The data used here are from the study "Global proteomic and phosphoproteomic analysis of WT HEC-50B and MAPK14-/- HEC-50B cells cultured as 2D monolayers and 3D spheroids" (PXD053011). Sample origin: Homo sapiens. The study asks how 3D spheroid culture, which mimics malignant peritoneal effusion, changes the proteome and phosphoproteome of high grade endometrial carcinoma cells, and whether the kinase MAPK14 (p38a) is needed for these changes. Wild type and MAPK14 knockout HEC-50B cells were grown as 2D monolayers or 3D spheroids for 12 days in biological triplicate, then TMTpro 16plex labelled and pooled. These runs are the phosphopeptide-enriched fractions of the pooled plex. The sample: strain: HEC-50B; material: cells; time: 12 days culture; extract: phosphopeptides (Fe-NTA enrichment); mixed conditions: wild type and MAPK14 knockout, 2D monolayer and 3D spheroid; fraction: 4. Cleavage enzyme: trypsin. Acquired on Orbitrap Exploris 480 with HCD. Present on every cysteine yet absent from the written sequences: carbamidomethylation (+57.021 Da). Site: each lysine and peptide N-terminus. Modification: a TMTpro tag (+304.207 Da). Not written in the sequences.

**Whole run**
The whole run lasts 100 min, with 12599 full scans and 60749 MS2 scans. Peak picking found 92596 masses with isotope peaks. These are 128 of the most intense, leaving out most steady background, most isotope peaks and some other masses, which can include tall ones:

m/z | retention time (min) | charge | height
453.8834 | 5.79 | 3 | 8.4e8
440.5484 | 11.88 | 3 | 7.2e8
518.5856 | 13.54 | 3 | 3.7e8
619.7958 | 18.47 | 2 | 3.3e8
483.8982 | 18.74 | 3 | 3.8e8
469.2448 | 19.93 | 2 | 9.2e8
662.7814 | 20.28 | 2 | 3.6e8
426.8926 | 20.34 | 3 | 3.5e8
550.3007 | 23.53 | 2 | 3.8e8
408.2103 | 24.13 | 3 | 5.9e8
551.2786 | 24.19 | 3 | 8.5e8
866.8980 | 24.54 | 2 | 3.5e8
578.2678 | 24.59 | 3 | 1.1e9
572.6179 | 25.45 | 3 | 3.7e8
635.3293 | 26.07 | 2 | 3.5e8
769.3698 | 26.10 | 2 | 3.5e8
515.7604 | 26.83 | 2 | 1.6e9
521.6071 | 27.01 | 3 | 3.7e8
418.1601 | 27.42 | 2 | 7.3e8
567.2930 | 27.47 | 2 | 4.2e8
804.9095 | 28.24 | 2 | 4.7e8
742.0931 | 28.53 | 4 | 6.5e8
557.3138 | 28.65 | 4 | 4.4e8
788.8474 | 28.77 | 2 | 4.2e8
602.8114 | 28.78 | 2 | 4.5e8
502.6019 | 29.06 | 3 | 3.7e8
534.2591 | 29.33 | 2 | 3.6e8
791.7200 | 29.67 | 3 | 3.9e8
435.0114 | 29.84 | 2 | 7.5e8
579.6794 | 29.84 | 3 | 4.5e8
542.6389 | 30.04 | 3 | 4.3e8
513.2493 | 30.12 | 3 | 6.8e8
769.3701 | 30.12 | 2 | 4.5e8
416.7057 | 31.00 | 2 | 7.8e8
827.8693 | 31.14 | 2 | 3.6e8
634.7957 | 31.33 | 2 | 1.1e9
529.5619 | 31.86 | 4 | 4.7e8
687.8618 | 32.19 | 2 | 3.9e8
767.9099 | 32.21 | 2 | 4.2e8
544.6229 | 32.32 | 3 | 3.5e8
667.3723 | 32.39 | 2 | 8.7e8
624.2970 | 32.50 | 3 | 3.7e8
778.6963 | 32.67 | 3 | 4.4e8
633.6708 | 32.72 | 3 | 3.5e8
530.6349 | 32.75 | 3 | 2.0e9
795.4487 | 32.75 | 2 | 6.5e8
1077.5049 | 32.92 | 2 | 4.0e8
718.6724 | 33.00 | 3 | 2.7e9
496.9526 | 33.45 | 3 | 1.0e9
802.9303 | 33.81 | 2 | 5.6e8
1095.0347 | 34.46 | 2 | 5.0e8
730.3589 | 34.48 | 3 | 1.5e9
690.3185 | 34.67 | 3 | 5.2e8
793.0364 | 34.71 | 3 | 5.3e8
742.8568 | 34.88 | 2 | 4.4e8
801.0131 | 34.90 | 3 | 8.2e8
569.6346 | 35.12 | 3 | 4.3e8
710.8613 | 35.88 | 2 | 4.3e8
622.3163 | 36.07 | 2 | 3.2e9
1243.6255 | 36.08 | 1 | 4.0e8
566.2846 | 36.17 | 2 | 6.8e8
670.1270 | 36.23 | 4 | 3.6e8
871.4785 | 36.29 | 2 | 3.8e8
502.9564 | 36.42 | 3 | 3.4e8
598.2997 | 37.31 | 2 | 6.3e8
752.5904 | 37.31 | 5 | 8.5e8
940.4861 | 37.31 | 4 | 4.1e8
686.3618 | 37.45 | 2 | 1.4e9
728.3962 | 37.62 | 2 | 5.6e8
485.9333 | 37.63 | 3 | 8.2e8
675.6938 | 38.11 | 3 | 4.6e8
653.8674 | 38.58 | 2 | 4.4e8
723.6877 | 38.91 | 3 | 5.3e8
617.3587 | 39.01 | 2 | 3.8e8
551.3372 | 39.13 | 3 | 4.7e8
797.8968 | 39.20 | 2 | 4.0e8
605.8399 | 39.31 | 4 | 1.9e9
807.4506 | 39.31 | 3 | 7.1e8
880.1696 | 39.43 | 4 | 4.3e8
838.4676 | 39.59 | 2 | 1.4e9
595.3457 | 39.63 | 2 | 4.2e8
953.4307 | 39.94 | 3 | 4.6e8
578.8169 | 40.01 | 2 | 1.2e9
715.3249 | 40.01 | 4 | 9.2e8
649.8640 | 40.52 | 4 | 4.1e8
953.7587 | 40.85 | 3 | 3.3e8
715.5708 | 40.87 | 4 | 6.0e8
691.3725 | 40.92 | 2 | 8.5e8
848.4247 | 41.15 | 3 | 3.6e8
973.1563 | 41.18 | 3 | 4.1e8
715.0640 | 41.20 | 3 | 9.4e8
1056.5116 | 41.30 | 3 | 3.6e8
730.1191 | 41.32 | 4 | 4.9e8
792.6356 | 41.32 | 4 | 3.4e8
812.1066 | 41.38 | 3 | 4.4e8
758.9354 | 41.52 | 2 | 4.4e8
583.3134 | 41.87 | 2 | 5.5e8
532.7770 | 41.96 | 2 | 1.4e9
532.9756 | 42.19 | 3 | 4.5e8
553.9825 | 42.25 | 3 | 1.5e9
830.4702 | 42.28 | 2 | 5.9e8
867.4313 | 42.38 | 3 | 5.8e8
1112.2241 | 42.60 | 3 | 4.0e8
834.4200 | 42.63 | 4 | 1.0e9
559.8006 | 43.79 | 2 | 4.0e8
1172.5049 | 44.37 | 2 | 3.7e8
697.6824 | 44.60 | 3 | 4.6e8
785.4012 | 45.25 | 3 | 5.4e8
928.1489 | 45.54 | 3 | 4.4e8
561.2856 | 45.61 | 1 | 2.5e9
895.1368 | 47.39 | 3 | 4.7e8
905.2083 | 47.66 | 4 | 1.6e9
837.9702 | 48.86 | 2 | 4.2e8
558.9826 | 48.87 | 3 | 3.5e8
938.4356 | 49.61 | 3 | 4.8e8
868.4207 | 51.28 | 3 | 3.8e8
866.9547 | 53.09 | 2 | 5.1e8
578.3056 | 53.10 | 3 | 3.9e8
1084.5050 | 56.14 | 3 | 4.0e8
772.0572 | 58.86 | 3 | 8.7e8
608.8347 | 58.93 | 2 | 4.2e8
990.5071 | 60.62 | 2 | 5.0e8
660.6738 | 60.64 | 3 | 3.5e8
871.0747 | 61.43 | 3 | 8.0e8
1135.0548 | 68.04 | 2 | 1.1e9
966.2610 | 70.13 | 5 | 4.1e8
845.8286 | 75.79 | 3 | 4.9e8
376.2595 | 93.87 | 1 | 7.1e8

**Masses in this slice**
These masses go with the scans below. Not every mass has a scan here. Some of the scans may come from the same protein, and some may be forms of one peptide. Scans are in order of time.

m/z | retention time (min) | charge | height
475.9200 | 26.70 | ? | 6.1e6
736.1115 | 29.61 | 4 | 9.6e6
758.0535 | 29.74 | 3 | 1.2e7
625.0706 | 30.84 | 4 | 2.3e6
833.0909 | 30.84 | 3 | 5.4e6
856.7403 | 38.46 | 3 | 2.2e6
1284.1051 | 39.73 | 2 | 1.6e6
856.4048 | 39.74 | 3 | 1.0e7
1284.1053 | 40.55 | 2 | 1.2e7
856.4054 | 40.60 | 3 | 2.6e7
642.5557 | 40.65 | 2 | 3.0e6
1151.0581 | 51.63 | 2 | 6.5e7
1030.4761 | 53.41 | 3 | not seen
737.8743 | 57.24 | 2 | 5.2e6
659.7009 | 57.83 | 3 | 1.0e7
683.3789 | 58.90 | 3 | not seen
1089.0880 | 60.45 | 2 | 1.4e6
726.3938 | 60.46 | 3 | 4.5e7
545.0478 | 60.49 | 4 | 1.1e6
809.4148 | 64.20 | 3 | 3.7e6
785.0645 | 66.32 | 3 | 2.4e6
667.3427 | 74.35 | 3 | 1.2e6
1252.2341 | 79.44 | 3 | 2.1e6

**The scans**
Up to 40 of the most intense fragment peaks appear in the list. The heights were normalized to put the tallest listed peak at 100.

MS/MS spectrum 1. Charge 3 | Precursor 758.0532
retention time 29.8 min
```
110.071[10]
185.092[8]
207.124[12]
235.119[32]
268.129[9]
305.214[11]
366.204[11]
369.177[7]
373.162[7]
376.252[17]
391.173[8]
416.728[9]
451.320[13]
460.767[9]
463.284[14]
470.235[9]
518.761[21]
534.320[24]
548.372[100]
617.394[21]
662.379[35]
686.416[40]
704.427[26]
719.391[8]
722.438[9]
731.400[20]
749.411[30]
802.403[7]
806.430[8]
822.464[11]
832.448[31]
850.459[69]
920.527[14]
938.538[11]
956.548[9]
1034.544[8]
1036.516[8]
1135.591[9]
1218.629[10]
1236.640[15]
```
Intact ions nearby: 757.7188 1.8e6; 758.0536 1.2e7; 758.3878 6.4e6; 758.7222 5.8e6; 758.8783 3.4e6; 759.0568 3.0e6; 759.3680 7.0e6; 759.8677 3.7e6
Suggested sequence: ASAQSTPSTTPHSS(+79.97)PK - very high
Source protein: Putative monooxygenase p33MONOX (KIAA1191, Q96A73)
Ions assigned: y2 at 548.372, b6 at 850.459, b4 at 662.379, int. PH at 235.119, b6-H2O at 832.448, b5 at 749.411, y4-H3PO4 at 704.427, b3 at 534.320, y6^2+ at 518.761, y3-H3PO4 at 617.394, b5-H2O at 731.400, b1 at 376.252, b10 at 1236.640, b2 at 463.284, y1 at 451.320, int. PH-CO at 207.124, a6 at 822.464, y6-H3PO4 at 938.538, whole tag at 305.214, H immonium at 110.071, b10-H2O at 1218.629, y5^2+ at 470.235, b9 at 1135.591, int. PS at 185.092, y6 at 1036.516, b8 at 1034.544, y4 at 802.403

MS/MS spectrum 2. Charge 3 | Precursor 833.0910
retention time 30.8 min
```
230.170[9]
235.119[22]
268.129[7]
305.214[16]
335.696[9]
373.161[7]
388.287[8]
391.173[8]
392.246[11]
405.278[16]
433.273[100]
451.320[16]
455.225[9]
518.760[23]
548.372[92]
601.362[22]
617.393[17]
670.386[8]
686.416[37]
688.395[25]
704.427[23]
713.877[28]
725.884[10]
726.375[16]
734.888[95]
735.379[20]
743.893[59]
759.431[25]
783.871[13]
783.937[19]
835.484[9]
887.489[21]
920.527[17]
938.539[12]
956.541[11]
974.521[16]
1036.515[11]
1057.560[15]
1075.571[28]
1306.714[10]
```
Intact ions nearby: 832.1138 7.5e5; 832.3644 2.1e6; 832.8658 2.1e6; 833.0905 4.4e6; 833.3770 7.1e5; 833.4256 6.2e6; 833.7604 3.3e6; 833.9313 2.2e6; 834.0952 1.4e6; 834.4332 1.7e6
Compared with scan 1, this peptide measures about 225.11 Da heavier. The peaks in common include that scan's y1, y2, y6 and y6^2+. Moved by the same mass: scan 1's b1 to 601.362 (b3 here), b2 to 688.395 (b4 here), b3 to 759.431 (b5 here), b4 to 887.489 (b6 here), b5 to 974.521 (b7 here).
Suggested sequence: QPASAQSTPSTTPHSS(+79.97)PK - high
Source protein: Putative monooxygenase p33MONOX (KIAA1191, Q96A73)
Ions assigned: b1 at 433.273, y2 at 548.372, b8 at 1075.571, b5 at 759.431, b4 at 688.395, y4-H3PO4 at 704.427, y6^2+ at 518.760, int. PH at 235.119, b3 at 601.362, b6 at 887.489, y3-H3PO4 at 617.393, whole tag at 305.214, a1 at 405.278, b7 at 974.521, y1 at 451.320, b8-H2O at 1057.560, y6-H3PO4 at 938.539, y6 at 1036.515, int. PASAQ at 455.225, b4-H2O at 670.386

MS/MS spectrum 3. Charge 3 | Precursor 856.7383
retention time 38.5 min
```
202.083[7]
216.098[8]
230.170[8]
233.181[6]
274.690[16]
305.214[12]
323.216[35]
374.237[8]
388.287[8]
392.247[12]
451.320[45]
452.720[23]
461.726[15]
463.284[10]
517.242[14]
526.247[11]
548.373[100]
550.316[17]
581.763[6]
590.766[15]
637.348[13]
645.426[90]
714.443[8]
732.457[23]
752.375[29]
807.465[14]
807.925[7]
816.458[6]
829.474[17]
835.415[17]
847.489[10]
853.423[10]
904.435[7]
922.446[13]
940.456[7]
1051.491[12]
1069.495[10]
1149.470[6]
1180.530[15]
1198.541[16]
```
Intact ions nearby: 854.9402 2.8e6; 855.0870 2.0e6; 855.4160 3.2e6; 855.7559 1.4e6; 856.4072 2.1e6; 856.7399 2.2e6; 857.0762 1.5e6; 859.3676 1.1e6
Suggested sequence: SASSDTSEELNS(+79.97)QDSPPK isolated at M+1 - low; else SASSDTS(+79.97)EELNSQDSPPK isolated at M+1 - low; else SASSDTSEELNSQDS(+79.97)PPK isolated at M+1 - very low
The site of the modification is ambiguous.
Source protein: Na(+)/H(+) exchange regulatory cofactor NHE-RF1 (NHERF1, O14745)
Ions assigned (best match): y2 at 548.373, y3 at 645.426, y1 at 451.320, y3^2+ at 323.216, b5 at 752.375, y4 at 732.457, b6-H2O at 835.415, b3 at 550.316, y5-H2O at 829.474, b9 at 1198.541, y2^2+ at 274.690, b9-H2O at 1180.530, b4 at 637.348, b7-H2O at 922.446, whole tag at 305.214, b8-H2O at 1051.491, b1 at 392.247, y5 at 847.489, b8 at 1069.495, b2 at 463.284, b6 at 853.423, y4-H2O at 714.443, b7 at 940.456

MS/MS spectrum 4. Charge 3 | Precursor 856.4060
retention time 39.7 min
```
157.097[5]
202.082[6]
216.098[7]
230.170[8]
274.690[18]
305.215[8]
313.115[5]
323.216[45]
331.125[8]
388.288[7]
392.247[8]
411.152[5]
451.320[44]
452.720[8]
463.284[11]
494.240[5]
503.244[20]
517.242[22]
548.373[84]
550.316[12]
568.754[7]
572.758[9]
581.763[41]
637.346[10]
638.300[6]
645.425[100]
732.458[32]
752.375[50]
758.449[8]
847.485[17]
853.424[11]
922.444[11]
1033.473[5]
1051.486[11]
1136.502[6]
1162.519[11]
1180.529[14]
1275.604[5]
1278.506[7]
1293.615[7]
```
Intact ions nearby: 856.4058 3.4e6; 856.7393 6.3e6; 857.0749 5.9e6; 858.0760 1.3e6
Suggested sequence: SASSDTS(+79.97)EELNSQDSPPK - high
Source protein: Na(+)/H(+) exchange regulatory cofactor NHE-RF1 (NHERF1, O14745)
Ions assigned: y3 at 645.425, y2 at 548.373, b5 at 752.375, y3^2+ at 323.216, y1 at 451.320, y4 at 732.458, y2^2+ at 274.690, y5 at 847.485, b9-H3PO4 at 1180.529, b3 at 550.316, b8-H3PO4 at 1051.486, b2 at 463.284, b7-H3PO4 at 922.444, b6 at 853.424, b4 at 637.346, whole tag at 305.215, b1 at 392.247, int. SQD at 331.125, b9 at 1278.506, int. SQ at 216.098, b10-H3PO4 at 1293.615, int. NS at 202.082, int. SQD-H2O at 313.115

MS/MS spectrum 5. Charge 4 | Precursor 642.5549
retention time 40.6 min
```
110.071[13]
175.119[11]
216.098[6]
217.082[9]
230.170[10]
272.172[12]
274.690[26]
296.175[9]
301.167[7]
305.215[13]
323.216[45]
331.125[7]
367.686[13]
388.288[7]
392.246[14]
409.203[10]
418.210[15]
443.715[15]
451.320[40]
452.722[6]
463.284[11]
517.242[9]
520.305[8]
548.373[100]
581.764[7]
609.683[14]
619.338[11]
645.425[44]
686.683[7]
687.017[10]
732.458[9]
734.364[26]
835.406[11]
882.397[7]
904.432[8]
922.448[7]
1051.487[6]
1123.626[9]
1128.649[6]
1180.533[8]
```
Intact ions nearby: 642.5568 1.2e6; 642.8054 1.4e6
Same neutral mass as scan 4, at another charge. A modification may sit on another residue here, which would move the fragments between the two sites. The peaks in common include that scan's b1, b2, y1, y2, y2^2+, y3, y3^2+ and y4.
Suggested sequence: SAS(+79.97)SDTSEELNSQDSPPK - low; else SASS(+79.97)DTSEELNSQDSPPK - low
The site of the modification is ambiguous.
Source protein: Na(+)/H(+) exchange regulatory cofactor NHE-RF1 (NHERF1, O14745)
Ions assigned (best match): y2 at 548.373, y3^2+ at 323.216, y3 at 645.425, y1 at 451.320, y2^2+ at 274.690, b5-H3PO4 at 734.364, b1 at 392.246, whole tag at 305.215, b4-H3PO4 at 619.338, b6-H3PO4 at 835.406, b2 at 463.284, int. DT at 217.082, y4 at 732.458, b9-H3PO4 at 1180.533, b7-H3PO4 at 922.448, int. SQD at 331.125, int. SQ at 216.098, b8-H3PO4 at 1051.487

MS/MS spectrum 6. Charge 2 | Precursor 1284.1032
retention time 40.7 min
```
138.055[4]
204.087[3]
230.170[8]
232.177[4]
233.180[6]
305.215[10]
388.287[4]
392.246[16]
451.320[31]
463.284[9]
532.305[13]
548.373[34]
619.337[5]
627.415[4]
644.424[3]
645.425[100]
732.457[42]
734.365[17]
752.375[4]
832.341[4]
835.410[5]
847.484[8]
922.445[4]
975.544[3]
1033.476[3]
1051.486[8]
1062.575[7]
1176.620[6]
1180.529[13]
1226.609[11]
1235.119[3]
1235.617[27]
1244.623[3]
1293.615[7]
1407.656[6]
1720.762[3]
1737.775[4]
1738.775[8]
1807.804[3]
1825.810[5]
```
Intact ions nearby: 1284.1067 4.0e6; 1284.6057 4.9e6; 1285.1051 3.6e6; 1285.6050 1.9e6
Same neutral mass as scan 4, in a different charge state. A modification may sit on another residue here, which would move the fragments between the two sites. The peaks in common include that scan's b1, b2, y1, y2, y3, y4 and y5.
Suggested sequence: SAS(+79.97)SDTSEELNSQDSPPK - high; else SASS(+79.97)DTSEELNSQDSPPK - very low
The site of the modification is ambiguous.
Source protein: Na(+)/H(+) exchange regulatory cofactor NHE-RF1 (NHERF1, O14745)
Ions assigned (best match): y3 at 645.425, y4 at 732.457, y2 at 548.373, y1 at 451.320, b5-H3PO4 at 734.365, b1 at 392.246, b3-H3PO4 at 532.305, b9-H3PO4 at 1180.529, whole tag at 305.215, b2 at 463.284, b14-H3PO4 13C at 1738.775, b8-H3PO4 at 1051.486, y5 at 847.484, b10-H3PO4 at 1293.615, y7 at 1062.575, b11-H3PO4 at 1407.656, y8 at 1176.620, b6-H3PO4 at 835.410, b4-H3PO4 at 619.337, b14-H3PO4 at 1737.775, b5 at 832.341, b7-H3PO4 at 922.445, y3-H2O at 627.415, y6 at 975.544, parent-H3PO4^2+ at 1235.119

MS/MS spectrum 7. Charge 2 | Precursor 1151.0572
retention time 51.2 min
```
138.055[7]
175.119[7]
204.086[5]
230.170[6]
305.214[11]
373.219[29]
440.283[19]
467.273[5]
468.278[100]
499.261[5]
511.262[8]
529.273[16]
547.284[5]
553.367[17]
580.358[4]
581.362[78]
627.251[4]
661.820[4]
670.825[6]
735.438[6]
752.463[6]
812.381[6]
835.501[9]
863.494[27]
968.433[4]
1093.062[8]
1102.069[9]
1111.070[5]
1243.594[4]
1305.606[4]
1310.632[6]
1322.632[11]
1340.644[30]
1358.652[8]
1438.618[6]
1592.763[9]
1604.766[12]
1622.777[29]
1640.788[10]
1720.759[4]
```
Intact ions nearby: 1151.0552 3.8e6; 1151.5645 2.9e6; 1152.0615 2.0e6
Suggested sequence: YIPGQPPLSQSSDSS(+79.97)PTR - moderate; else YIPGQPPLSQSSDS(+79.97)SPTR - very low
The site of the modification is ambiguous.
Source protein: Bifunctional glutamate/proline--tRNA ligase (EPRS1, P07814)
Ions assigned (best match): b1 at 468.278, b2 at 581.362, y13-H3PO4 at 1340.644, y3 at 373.219, y16-H3PO4 at 1622.777, b5 at 863.494, a1 at 440.283, a2 at 553.367, y5-H3PO4 at 529.273, whole tag at 305.214, parent-H3PO4^2+ at 1102.069, a5 at 835.501, y1 at 175.119, b4 at 735.438, y13-H3PO4^2+ at 670.825, y13 at 1438.618, y5 at 627.251, y16 at 1720.759, y12-H3PO4 at 1243.594

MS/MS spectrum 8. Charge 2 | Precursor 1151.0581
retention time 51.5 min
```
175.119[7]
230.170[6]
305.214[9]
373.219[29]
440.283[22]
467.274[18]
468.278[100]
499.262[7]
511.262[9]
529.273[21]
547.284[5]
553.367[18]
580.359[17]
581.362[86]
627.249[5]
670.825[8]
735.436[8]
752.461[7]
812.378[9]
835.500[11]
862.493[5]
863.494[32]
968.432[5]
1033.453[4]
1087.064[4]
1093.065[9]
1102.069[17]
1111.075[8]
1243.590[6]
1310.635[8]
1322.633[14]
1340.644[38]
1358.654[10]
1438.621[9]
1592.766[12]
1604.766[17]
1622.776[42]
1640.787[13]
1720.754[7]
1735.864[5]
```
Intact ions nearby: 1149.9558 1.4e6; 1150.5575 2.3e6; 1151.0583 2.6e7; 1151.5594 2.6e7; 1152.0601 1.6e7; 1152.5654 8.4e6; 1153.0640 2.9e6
Suggested sequence: YIPGQPPLSQSSDSS(+79.97)PTR - moderate; else YIPGQPPLSQSSDS(+79.97)SPTR - very low
The site of the modification is ambiguous.
Source protein: Bifunctional glutamate/proline--tRNA ligase (EPRS1, P07814)
Ions assigned (best match): b1 at 468.278, b2 at 581.362, y16-H3PO4 at 1622.776, y13-H3PO4 at 1340.644, b5 at 863.494, y3 at 373.219, a1 at 440.283, y5-H3PO4 at 529.273, a2 at 553.367, parent-H3PO4^2+ at 1102.069, a5 at 835.500, whole tag at 305.214, y13 at 1438.621, y13-H3PO4^2+ at 670.825, b4 at 735.436, y1 at 175.119, y16 at 1720.754, y12-H3PO4 at 1243.590, y5 at 627.249, y17-H3PO4 at 1735.864, y10-H3PO4 at 1033.453

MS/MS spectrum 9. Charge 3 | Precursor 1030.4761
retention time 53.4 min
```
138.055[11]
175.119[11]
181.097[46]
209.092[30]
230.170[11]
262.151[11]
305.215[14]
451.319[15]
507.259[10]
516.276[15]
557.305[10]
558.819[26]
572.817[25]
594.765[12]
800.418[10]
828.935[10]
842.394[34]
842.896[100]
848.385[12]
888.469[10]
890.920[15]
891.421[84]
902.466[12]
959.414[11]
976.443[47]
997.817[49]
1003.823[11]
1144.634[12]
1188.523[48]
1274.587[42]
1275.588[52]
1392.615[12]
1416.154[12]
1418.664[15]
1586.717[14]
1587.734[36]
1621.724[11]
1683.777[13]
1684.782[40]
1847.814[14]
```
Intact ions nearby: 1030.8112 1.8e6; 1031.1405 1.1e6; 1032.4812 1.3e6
Suggested sequence: EDSRGS(+79.97)LIPEGATGFPDQGNTGENTR - low; else EDS(+79.97)RGSLIPEGATGFPDQGNTGENTR - very low
The site of the modification is ambiguous.
Source protein: Dedicator of cytokinesis protein 11 (DOCK11, Q5JSL3)
Ions assigned (best match): parent-H3PO4^3+ at 997.817, y11 at 1188.523, y9 at 976.443, b8-H3PO4^2+ at 572.817, b7-H3PO4^2+ at 516.276, y18 at 1847.814, whole tag at 305.215, b8-H3PO4 at 1144.634, y11^2+ at 594.765, y13 at 1392.615, b15-H3PO4^2+ at 902.466, y8 at 848.385, y9-NH3 at 959.414, y16 at 1621.724, y1 at 175.119, b14-H3PO4^2+ at 828.935, b13-H3PO4^2+ at 800.418

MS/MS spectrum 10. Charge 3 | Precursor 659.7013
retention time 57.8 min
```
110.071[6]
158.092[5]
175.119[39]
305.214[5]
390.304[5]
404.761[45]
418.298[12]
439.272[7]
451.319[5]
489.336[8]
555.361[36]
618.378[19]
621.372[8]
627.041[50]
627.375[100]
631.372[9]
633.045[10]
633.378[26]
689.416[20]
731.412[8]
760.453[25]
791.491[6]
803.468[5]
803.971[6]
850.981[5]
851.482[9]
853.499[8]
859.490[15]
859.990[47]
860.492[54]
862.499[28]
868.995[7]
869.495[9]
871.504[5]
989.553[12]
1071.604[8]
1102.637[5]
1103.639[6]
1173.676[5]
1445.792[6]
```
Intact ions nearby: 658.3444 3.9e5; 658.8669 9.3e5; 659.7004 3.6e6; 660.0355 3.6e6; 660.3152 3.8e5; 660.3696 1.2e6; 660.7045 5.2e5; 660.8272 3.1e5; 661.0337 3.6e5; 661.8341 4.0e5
Suggested sequence: LAEAALES(+79.97)PRPALVR - very high
Source protein: Na(+)/H(+) exchange regulatory cofactor NHE-RF1 (NHERF1, O14745)
Ions assigned: parent-H3PO4^3+ 13C at 627.375, parent-H3PO4^3+ at 627.041, y7^2+ at 404.761, y1 at 175.119, y5 at 555.361, b5 at 760.453, b4 at 689.416, b3 at 618.378, b1 at 418.298, y12-H3PO4^2+ at 631.372, y14-H3PO4^2+ at 731.412, b2 at 489.336, b8-H3PO4 at 1071.604, y8-H3PO4^2+ at 439.272, y7-NH3 at 791.491, b13-H3PO4^2+ 13C at 803.971, y1-NH3 at 158.092, whole tag at 305.214, b13-H3PO4^2+ at 803.468, a1 at 390.304

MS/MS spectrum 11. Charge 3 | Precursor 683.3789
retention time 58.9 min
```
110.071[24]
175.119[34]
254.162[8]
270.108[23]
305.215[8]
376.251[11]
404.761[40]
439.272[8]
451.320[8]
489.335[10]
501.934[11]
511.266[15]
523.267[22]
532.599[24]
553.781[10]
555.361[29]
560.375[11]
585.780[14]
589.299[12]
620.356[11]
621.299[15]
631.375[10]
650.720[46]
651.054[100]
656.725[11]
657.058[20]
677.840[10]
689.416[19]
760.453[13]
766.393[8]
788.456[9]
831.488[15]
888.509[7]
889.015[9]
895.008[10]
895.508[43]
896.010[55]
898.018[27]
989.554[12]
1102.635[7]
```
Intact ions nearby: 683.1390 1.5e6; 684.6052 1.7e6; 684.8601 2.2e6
Against scan 10, this peptide measures about 71.03 Da heavier. The peaks in common include that scan's y1, y5 and y7^2+. Moved by the same mass: scan 10's b1 to 489.335 (b2 here), b2 to 560.375 (b3 here), b3 to 689.416 (b4 here), b4 to 760.453 (b5 here), b5 to 831.488 (b6 here).
Suggested sequence: ALAEAALES(+79.97)PRPALVR - very high
Source protein: Na(+)/H(+) exchange regulatory cofactor NHE-RF1 (NHERF1, O14745)
Ions assigned: parent-H3PO4^3+ 13C at 651.054, parent-H3PO4^3+ at 650.720, y7^2+ at 404.761, y1 at 175.119, y5 at 555.361, b4 at 689.416, b6 at 831.488, b5 at 760.453, b3 at 560.375, b1 at 376.251, b2 at 489.335, y12-H3PO4^2+ at 631.375, whole tag at 305.215, y8-H3PO4^2+ at 439.272

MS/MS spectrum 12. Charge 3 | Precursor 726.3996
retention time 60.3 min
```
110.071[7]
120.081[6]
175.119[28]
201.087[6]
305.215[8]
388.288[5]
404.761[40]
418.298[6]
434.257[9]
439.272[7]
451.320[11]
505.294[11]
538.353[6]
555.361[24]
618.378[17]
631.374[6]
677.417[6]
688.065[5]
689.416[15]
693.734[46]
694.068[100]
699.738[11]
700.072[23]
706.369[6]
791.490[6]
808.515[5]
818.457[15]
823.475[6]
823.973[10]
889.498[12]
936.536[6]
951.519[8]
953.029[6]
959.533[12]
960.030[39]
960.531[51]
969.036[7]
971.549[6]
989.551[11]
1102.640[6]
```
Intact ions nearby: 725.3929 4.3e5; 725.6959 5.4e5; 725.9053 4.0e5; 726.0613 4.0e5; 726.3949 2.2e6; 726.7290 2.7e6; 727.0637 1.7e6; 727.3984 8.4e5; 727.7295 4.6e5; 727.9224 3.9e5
Against scan 11, the neutral mass is about 129.06 Da heavier. Shared peaks include scan 11's y1, y5 and y7^2+. Moved by the same mass: scan 11's b5 to 889.498 (b6 here), b6 to 960.531 (b7 here).
Suggested sequence: EALAEAALES(+79.97)PRPALVR - high
Source protein: Na(+)/H(+) exchange regulatory cofactor NHE-RF1 (NHERF1, O14745)
Ions assigned: parent-H3PO4^3+ 13C at 694.068, b7 at 960.531, parent-H3PO4^3+ at 693.734, y7^2+ at 404.761, y1 at 175.119, y5 at 555.361, b3 at 618.378, b5 at 818.457, b4 at 689.416, b6 at 889.498, b2 at 505.294, y16-H3PO4^2+ 13C at 823.973, b1 at 434.257, whole tag at 305.215, y8-H3PO4^2+ at 439.272, y16-H3PO4^2+ at 823.475, y7-NH3 at 791.490, int. AE at 201.087, y12-H3PO4^2+ at 631.374, y7 at 808.515

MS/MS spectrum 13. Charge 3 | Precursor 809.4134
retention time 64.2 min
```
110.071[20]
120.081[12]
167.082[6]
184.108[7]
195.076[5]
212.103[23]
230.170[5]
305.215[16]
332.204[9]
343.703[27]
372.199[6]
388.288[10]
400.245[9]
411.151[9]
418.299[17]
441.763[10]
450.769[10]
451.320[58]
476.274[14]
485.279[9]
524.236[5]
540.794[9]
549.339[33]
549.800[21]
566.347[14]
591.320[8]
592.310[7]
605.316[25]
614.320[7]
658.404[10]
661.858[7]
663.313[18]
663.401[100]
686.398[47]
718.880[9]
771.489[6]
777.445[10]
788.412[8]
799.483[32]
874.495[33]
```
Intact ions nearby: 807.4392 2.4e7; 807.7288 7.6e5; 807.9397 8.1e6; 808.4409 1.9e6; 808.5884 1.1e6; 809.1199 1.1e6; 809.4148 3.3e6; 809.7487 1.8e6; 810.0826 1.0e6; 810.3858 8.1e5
Suggested sequence: LMHLTS(+79.97)EELNPNPDK - moderate; else LMHLT(+79.97)SEELNPNPDK - very low
The site of the modification is ambiguous.
Source protein: NudC domain-containing protein 1 (NUDCD1, Q96RS6)
Ions assigned (best match): y3 at 663.401, y1 at 451.320, b3 at 686.398, b2 at 549.339, y5 at 874.495, b4 at 799.483, b3^2+ at 343.703, int. NP at 212.103, b7-H3PO4^2+ at 549.800, H immonium at 110.071, b8^2+ at 663.313, b1 at 418.299, whole tag at 305.215, y2 at 566.347, a3 at 658.404, y4 at 777.445, b5^2+ at 450.769, b5-H2O^2+ at 441.763, b6-H3PO4^2+ at 485.279, b4^2+ at 400.245, y3^2+ at 332.204, b8-H3PO4^2+ at 614.320, int. NP-CO at 184.108, a4 at 771.489

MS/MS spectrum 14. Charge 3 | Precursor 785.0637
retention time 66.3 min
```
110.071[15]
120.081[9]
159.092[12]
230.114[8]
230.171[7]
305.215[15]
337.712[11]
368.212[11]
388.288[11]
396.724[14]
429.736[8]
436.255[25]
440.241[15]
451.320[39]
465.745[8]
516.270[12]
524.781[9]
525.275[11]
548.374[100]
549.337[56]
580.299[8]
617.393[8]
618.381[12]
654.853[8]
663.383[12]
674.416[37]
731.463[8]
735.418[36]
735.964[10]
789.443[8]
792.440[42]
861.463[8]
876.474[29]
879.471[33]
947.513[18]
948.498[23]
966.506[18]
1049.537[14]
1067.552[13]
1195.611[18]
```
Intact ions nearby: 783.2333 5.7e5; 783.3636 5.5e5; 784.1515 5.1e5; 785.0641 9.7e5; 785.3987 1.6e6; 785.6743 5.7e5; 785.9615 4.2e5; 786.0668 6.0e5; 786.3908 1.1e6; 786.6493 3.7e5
Suggested sequence: MLWGSSTQLASDGS(+79.97)PK - very high
Source protein: Dedicator of cytokinesis protein 11 (DOCK11, Q5JSL3)
Ions assigned: y2 at 548.374, b2 at 549.337, b4 at 792.440, y1 at 451.320, y4-H3PO4 at 674.416, b3 at 735.418, b5 at 879.471, y6-H3PO4 at 876.474, b1 at 436.255, b6-H2O at 948.498, y7-H3PO4 at 947.513, b8 at 1195.611, b6 at 966.506, whole tag at 305.215, b7-H2O at 1049.537, b7 at 1067.552, W immonium at 159.092, y4-H3PO4^2+ at 337.712, b5-H2O at 861.463, y5-H3PO4 at 789.443, y3-H3PO4 at 617.393, int. TQ at 230.114

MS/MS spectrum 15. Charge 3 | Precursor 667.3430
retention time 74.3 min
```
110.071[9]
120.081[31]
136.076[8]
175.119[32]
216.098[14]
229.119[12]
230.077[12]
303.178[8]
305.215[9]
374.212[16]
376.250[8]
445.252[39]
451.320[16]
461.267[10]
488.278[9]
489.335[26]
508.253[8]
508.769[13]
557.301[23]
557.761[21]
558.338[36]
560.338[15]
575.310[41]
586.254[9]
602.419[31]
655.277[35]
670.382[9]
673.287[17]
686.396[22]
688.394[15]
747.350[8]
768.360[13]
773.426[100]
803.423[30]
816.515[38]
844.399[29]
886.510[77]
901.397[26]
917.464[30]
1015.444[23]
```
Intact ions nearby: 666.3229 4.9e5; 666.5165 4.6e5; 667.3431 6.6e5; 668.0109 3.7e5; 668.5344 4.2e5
Suggested sequence: S(+79.97)GGSIDNVLSQIAAQR - very high
Source protein: Ankyrin repeat and SAM domain-containing protein 6 (ANKS6, Q68DC2)
Ions assigned: y7 at 773.426, y8 at 886.510, b4-H3PO4 at 575.310, y4 at 445.252, y5 at 558.338, b4-H2O at 655.277, y1 at 175.119, b6-H3PO4 at 803.423, b7-H3PO4 at 917.464, b6 at 901.397, b7 at 1015.444, y6 at 686.396, b4 at 673.287, y3 at 374.212, b5-H3PO4 at 688.394, int. SQ at 216.098, b5-H2O at 768.360, int. ID at 229.119, int. DN at 230.077, b3-H3PO4 at 488.278, b3 at 586.254, whole tag at 305.215, y2 at 303.178

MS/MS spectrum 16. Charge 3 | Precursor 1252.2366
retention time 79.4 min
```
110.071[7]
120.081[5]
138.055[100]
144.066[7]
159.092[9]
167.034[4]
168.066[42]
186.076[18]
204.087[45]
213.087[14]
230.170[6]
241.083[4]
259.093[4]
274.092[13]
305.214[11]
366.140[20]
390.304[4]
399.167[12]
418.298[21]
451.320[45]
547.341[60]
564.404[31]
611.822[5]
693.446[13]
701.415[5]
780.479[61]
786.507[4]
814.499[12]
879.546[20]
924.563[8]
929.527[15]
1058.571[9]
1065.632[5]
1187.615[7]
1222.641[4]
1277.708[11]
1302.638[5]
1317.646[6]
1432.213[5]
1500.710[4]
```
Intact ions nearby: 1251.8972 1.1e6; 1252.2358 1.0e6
Suggested sequence: none found

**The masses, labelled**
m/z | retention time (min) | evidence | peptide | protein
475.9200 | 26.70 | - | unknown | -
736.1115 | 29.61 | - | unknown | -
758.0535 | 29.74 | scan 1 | ASAQSTPSTTPHSS(+79.97)PK | KIAA1191
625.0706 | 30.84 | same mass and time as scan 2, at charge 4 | QPASAQSTPSTTPHSS(+79.97)PK | KIAA1191
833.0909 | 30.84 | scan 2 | QPASAQSTPSTTPHSS(+79.97)PK | KIAA1191
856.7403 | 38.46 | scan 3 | SASSDTSEELNS(+79.97)QDSPPK isolated at M+1 (site uncertain) | NHERF1
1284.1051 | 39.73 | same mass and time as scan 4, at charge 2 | SASSDTS(+79.97)EELNSQDSPPK | NHERF1
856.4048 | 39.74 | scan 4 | SASSDTS(+79.97)EELNSQDSPPK | NHERF1
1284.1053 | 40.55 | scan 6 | SAS(+79.97)SDTSEELNSQDSPPK (site uncertain) | NHERF1
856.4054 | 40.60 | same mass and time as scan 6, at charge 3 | SAS(+79.97)SDTSEELNSQDSPPK (site uncertain) | NHERF1
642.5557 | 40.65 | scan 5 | SAS(+79.97)SDTSEELNSQDSPPK (site uncertain) | NHERF1
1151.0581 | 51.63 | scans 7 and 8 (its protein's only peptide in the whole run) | YIPGQPPLSQSSDSS(+79.97)PTR (site uncertain) | EPRS1 (rests on one peptide)
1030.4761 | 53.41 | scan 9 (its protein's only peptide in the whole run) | EDSRGS(+79.97)LIPEGATGFPDQGNTGENTR (site uncertain) | DOCK11 (rests on one peptide)
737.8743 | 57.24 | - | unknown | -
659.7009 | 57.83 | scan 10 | LAEAALES(+79.97)PRPALVR | NHERF1
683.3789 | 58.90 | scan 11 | ALAEAALES(+79.97)PRPALVR | NHERF1
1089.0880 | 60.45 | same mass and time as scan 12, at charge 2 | EALAEAALES(+79.97)PRPALVR | NHERF1
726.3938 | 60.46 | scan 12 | EALAEAALES(+79.97)PRPALVR | NHERF1
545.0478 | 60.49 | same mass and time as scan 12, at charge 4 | EALAEAALES(+79.97)PRPALVR | NHERF1
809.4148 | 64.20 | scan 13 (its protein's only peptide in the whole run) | LMHLTS(+79.97)EELNPNPDK (site uncertain) | NUDCD1 (rests on one peptide)
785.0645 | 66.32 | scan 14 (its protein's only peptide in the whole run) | MLWGSSTQLASDGS(+79.97)PK | DOCK11 (rests on one peptide)
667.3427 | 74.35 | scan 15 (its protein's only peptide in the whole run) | S(+79.97)GGSIDNVLSQIAAQR | ANKS6 (rests on one peptide)
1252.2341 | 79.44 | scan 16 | unknown | -

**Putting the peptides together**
- Scans 1 and 2: 2 peptides of Putative monooxygenase p33MONOX (KIAA1191, Q96A73). These scans cover residues 168-185 of its 305 residues.
- Scans 3, 4, 5, 6, 10, 11 and 12: 4 peptides of Na(+)/H(+) exchange regulatory cofactor NHE-RF1 (NHERF1, O14745). These scans cover residues 271-305 of its 358 residues.
- Scans 9 and 14: 2 peptides of Dedicator of cytokinesis protein 11 (DOCK11, Q5JSL3). These scans cover residues 427-442 and 1235-1260 of its 2073 residues.